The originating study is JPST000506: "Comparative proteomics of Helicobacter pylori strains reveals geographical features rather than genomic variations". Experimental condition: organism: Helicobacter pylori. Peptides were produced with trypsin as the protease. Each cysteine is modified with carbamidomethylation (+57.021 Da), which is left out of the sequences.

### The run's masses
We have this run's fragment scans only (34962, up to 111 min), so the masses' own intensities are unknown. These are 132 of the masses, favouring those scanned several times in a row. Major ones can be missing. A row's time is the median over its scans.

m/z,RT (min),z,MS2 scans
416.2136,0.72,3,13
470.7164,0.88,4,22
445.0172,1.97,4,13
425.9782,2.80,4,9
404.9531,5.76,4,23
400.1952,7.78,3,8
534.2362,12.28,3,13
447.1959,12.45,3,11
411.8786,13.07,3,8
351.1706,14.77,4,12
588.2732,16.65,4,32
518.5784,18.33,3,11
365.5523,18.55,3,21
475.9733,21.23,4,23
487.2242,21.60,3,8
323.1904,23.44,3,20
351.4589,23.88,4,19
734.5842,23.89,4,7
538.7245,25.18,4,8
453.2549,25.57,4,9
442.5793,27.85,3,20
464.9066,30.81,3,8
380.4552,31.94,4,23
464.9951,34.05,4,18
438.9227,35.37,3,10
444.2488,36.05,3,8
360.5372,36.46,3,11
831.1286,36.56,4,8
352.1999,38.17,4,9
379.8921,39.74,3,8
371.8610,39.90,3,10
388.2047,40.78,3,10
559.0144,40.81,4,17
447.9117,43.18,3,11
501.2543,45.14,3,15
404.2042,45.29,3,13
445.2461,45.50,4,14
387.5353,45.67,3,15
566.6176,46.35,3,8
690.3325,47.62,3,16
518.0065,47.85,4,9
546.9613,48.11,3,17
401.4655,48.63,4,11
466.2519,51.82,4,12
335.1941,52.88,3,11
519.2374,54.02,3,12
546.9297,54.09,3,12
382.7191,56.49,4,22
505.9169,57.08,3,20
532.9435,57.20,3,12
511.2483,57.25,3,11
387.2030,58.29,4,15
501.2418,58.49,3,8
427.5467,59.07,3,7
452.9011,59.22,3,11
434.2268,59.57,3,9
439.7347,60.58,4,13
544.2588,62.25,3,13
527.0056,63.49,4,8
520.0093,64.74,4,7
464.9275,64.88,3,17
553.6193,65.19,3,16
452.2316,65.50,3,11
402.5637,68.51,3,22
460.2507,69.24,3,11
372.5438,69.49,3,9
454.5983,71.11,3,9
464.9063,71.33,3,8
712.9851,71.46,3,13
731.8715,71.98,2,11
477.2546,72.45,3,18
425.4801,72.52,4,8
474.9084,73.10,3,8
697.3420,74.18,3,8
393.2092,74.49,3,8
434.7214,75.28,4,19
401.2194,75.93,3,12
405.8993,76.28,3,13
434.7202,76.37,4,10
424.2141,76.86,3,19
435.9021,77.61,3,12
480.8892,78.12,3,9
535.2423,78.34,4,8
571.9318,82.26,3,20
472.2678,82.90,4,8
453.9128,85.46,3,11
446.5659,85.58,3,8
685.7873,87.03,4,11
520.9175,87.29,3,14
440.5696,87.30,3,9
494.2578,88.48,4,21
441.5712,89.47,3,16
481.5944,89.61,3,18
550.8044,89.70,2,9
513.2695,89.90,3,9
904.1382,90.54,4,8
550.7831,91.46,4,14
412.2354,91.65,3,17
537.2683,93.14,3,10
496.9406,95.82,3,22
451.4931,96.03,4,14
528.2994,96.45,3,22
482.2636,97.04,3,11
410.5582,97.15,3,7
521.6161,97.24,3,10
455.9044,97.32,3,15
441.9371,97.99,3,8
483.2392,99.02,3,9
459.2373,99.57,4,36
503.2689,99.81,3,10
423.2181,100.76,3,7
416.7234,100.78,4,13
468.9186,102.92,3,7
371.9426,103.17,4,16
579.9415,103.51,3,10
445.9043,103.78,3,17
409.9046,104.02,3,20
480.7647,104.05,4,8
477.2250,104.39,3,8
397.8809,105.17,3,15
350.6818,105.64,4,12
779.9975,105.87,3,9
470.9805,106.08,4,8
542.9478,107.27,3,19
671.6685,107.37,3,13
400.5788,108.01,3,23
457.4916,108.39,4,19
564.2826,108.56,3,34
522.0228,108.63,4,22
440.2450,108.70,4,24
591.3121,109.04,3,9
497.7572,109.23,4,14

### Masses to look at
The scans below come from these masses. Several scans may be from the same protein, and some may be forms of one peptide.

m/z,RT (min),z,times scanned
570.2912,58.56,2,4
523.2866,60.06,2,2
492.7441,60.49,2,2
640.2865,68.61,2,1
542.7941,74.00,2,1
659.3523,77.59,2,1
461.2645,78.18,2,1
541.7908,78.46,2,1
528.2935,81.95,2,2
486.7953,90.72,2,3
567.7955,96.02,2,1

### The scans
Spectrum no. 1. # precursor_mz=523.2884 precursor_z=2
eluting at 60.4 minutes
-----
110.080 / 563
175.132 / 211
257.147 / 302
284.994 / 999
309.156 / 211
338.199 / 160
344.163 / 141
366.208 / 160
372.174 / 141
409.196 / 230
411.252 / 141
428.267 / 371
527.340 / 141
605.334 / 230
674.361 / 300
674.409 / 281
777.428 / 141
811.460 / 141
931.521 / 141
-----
Putative peptide: YAHFVPVGR, high
Protein: Pseudouridine synthase (EGM89_04405, A0AB74KLW0)
Identified fragments: y4 = 428.267, y5 = 527.340, y6 = 674.409, y7 = 811.460, b3 = 372.174

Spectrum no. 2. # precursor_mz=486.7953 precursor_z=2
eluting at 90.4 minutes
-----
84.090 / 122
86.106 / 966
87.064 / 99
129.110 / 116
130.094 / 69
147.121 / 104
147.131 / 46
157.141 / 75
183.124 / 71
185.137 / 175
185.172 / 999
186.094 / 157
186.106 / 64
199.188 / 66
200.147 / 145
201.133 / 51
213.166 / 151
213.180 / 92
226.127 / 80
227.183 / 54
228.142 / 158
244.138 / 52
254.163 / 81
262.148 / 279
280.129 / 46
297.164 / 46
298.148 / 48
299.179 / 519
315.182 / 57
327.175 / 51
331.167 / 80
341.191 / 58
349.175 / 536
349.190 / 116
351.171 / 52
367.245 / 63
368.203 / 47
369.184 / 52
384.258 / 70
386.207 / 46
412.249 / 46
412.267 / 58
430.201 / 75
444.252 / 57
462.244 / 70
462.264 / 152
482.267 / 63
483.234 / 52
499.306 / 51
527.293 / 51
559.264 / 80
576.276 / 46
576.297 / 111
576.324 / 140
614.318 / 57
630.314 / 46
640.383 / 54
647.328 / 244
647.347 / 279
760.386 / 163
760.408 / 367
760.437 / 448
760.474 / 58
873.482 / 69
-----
Putative peptide: VILANLSDK, high
Protein: Deoxyuridine 5'-triphosphate nucleotidohydrolase (dut, O25536)
Identified fragments: y3 = 349.175, y4 = 462.264, y5 = 576.297, y6 = 647.328, y7 = 760.408, y3-H2O = 331.167, y4-H2O = 444.252, y5-NH3 = 559.264, y6-NH3 = 630.314

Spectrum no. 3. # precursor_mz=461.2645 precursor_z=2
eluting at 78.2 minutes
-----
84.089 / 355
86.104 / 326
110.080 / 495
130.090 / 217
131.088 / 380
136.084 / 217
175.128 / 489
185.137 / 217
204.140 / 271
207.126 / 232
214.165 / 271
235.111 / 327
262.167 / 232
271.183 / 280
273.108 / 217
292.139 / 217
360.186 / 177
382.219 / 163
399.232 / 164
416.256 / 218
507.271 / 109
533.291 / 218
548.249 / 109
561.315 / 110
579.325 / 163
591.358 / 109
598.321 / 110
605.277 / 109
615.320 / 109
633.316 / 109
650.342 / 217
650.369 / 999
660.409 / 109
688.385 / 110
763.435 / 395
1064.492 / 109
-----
Putative peptide: SALAYQLR, high
Protein: Cysteine desulfurase (BIZ48_05495, A0A1Q9J8T5)
Identified fragments: y3 = 416.256, y4 = 579.325, y5 = 650.369, y6 = 763.435, y3-NH3 = 399.232, y4-H2O = 561.315

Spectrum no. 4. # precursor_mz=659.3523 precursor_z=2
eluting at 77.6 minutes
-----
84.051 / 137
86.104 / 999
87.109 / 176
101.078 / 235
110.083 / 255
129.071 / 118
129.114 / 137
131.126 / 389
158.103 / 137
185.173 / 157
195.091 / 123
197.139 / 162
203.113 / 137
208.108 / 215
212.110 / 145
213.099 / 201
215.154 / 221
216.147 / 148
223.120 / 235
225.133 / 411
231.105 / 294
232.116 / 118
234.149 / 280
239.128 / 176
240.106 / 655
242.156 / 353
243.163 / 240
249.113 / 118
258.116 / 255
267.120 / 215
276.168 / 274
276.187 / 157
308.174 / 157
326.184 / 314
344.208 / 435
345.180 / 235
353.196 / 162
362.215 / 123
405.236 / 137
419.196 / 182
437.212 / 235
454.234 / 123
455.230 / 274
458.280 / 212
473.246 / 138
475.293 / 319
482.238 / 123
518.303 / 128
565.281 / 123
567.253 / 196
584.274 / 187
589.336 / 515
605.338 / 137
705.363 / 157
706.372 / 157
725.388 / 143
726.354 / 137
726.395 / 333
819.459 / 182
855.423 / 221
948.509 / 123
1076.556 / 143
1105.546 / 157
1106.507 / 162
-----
Putative peptide: VLSYEHAIETR, fairly high
Protein: Cysteine desulfurase (BIZ48_05495, A0A1Q9J8T5)
Identified fragments: y2 = 276.168, y4 = 518.303, y5 = 589.336, y6 = 726.395, y7 = 855.423, y9 = 1105.546, R immonium = 129.114

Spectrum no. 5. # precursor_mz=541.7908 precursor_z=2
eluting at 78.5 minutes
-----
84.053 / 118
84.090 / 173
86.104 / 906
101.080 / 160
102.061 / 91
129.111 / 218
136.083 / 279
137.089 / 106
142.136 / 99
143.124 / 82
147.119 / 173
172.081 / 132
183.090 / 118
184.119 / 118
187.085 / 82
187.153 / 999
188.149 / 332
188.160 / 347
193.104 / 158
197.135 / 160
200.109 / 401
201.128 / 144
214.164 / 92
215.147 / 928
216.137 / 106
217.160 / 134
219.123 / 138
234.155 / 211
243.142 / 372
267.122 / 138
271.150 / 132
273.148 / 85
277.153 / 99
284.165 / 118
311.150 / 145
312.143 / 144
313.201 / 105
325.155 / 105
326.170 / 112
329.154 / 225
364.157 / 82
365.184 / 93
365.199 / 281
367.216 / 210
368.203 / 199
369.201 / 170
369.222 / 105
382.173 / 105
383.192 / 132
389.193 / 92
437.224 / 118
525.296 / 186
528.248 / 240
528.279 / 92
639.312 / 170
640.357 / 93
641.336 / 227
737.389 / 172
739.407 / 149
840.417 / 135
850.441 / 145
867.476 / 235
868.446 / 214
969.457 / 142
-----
Putative peptide: IEAQIYMSK, fairly high
Protein: Protein translocase subunit SecY (secY, O25879)
Identified fragments: y3 = 365.184, y4 = 528.248, y5 = 641.336, y7 = 840.417, y8 = 969.457, y2-H2O = 216.137

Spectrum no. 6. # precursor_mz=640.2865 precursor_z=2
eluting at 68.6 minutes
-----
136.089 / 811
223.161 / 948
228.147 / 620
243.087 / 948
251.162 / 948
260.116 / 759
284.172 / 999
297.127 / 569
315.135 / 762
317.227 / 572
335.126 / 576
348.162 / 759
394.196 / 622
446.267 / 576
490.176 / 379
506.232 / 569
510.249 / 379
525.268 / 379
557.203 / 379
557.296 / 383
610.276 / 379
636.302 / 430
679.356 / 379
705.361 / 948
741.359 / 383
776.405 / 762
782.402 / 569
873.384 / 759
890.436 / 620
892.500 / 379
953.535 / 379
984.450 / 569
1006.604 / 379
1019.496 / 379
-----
Putative peptide: EMENAMQEGLK, high
Protein: Pseudouridine synthase (EGM89_04405, A0AB74KLW0) (or a close relative)
Identified fragments: y3 = 317.227, y4 = 446.267, y6 = 705.361, y7 = 776.405, y8 = 890.436, y9 = 1019.496, y9++ = 510.249, y5-NH3 = 557.296, b5-H2O = 557.203, internal ENA = 315.135

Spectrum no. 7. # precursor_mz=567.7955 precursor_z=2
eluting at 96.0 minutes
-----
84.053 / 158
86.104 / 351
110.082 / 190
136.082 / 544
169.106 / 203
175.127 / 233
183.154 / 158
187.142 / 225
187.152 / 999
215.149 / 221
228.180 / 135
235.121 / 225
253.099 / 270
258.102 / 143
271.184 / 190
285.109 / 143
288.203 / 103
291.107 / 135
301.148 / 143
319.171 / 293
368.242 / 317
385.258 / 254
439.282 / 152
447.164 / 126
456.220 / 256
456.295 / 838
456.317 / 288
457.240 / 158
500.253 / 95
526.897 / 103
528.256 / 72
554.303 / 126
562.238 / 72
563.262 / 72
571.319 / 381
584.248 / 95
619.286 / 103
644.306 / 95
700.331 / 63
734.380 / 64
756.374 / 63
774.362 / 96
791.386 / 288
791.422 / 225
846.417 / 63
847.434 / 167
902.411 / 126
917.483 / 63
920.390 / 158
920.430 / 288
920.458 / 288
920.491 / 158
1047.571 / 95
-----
Putative peptide: TLEGYDAPLR, high
Protein: tRNA U34 carboxymethyltransferase (cmoB, O25173)
Identified fragments: y2 = 288.203, y3 = 385.258, y4 = 456.295, y5 = 571.319, y6 = 734.380, y8 = 920.458, y5-NH3 = 554.303, a2 = 187.142

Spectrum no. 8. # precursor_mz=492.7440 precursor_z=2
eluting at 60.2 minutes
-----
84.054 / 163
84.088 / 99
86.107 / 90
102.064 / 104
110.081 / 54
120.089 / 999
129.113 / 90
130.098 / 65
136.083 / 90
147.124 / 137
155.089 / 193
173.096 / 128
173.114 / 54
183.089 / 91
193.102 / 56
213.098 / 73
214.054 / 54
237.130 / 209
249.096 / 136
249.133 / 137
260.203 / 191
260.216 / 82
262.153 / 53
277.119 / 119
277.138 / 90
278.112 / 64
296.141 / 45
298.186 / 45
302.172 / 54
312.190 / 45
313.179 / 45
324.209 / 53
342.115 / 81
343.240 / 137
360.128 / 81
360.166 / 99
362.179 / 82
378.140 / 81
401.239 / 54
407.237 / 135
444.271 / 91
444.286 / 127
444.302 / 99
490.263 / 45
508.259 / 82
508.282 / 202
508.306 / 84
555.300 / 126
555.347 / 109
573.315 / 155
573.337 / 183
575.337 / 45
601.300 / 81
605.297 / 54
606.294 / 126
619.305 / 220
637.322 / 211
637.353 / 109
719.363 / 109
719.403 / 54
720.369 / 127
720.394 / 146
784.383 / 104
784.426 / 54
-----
Putative peptide: EAFETM(+15.99)LK, fairly high
Protein: Sodium/proline symporter (putP, A0ABD7CB67)
Identified fragments: y3 = 407.237, y4 = 508.282, y5 = 637.322, y6 = 784.383, y4-H2O = 490.263, y5-H2O = 619.305, y6-CH4SO = 720.394

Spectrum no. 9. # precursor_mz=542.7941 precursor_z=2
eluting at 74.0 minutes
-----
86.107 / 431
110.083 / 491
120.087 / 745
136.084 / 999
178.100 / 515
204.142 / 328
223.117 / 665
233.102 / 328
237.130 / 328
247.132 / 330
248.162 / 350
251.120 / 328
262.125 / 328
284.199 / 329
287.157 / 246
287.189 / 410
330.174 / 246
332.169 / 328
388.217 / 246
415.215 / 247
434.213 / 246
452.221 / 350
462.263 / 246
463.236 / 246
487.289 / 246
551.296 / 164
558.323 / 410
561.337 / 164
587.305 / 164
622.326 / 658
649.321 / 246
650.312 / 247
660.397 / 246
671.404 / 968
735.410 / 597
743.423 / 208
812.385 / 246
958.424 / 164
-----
Putative peptide: YSVIAVM(+15.99)TGK, fairly high
Protein: Hydroxyethylthiazole kinase (thiM, O25516)
Identified fragments: y4 = 452.221, y5 = 551.296, y6 = 622.326, y7 = 735.410, y4-CH4SO = 388.217, y4-H2O = 434.213, y5-CH4SO = 487.289, y6-CH4SO = 558.323, y7-CH4SO = 671.404

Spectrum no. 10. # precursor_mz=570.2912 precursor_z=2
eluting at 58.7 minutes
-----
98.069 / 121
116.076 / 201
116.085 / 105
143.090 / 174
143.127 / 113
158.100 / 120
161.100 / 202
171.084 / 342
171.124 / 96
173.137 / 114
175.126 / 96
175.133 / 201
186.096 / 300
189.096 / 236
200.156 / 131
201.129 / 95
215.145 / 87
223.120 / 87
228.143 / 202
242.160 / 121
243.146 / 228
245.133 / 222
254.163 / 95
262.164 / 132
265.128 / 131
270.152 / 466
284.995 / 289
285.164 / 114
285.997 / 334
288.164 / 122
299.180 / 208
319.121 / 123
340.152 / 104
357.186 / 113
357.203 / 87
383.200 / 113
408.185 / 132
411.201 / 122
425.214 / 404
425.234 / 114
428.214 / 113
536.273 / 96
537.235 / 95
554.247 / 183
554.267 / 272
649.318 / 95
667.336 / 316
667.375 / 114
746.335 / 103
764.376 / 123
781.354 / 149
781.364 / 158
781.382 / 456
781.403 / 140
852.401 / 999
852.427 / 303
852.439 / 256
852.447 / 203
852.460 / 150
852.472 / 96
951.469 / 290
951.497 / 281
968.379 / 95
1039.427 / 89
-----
Putative peptide: STVANLEYSR, high
Protein: Outer-membrane protein of the hefABC efflux system (hefA, A0A238GUZ6)
Identified fragments: y3 = 425.214, y4 = 554.267, y5 = 667.336, y6 = 781.382, y7 = 852.427, y8 = 951.497, y3-NH3 = 408.185, y4-NH3 = 537.235, y5-H2O = 649.318

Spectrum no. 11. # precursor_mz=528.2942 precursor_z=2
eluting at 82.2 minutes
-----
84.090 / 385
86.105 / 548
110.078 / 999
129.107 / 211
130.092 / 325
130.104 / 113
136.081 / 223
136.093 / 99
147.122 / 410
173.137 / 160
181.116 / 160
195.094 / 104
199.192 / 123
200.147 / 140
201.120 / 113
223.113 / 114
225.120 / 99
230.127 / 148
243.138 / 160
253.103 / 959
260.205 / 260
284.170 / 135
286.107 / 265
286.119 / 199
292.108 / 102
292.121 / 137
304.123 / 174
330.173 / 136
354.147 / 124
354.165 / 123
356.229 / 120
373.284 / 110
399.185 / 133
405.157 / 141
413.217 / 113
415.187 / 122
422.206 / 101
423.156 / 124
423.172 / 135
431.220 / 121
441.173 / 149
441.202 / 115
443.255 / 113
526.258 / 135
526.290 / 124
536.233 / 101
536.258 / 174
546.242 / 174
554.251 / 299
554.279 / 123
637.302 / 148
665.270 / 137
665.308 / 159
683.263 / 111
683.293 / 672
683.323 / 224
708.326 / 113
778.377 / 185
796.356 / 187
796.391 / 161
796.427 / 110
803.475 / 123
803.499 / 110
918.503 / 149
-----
Putative peptide: HDTSLELLK, high
Protein: Hydroxyethylthiazole kinase (thiM, O25516)
Identified fragments: y3 = 373.284, y7 = 803.499, y8 = 918.503, b3 = 354.147, b4 = 441.173, b5 = 554.251, b6 = 683.293, b7 = 796.391, b4-H2O = 423.156, b7-H2O = 778.377

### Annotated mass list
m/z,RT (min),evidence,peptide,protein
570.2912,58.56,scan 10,STVANLEYSR,hefA
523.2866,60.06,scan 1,YAHFVPVGR,Pseudouridine synthase (A0AB74KLW0)
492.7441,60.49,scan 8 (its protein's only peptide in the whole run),EAFETM(+15.99)LK,putP (rests on one peptide)
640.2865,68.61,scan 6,EMENAMQEGLK,Pseudouridine synthase (A0AB74KLW0) (or a close relative)
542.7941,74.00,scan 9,YSVIAVM(+15.99)TGK,thiM
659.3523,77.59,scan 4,VLSYEHAIETR,Cysteine desulfurase (A0A1Q9J8T5)
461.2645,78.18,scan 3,SALAYQLR,Cysteine desulfurase (A0A1Q9J8T5)
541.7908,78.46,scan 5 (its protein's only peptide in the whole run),IEAQIYMSK,secY (rests on one peptide)
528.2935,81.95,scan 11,HDTSLELLK,thiM
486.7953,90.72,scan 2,VILANLSDK,dut
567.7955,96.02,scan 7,TLEGYDAPLR,cmoB

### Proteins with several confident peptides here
- Scans 1 and 6: 2 peptides of Pseudouridine synthase (EGM89_04405, A0AB74KLW0). These scans cover residues 98-106 and 147-157 of its 262 residues. 1 of the peptides could also come from a close relative.
- Scans 3 and 4: 2 peptides of Cysteine desulfurase (BIZ48_05495, A0A1Q9J8T5). These scans cover residues 306-313 and 371-381 of its 440 residues.
- Scans 9 and 11: 2 peptides of Hydroxyethylthiazole kinase (thiM, O25516). These scans cover residues 97-105 and 151-160 of its 259 residues.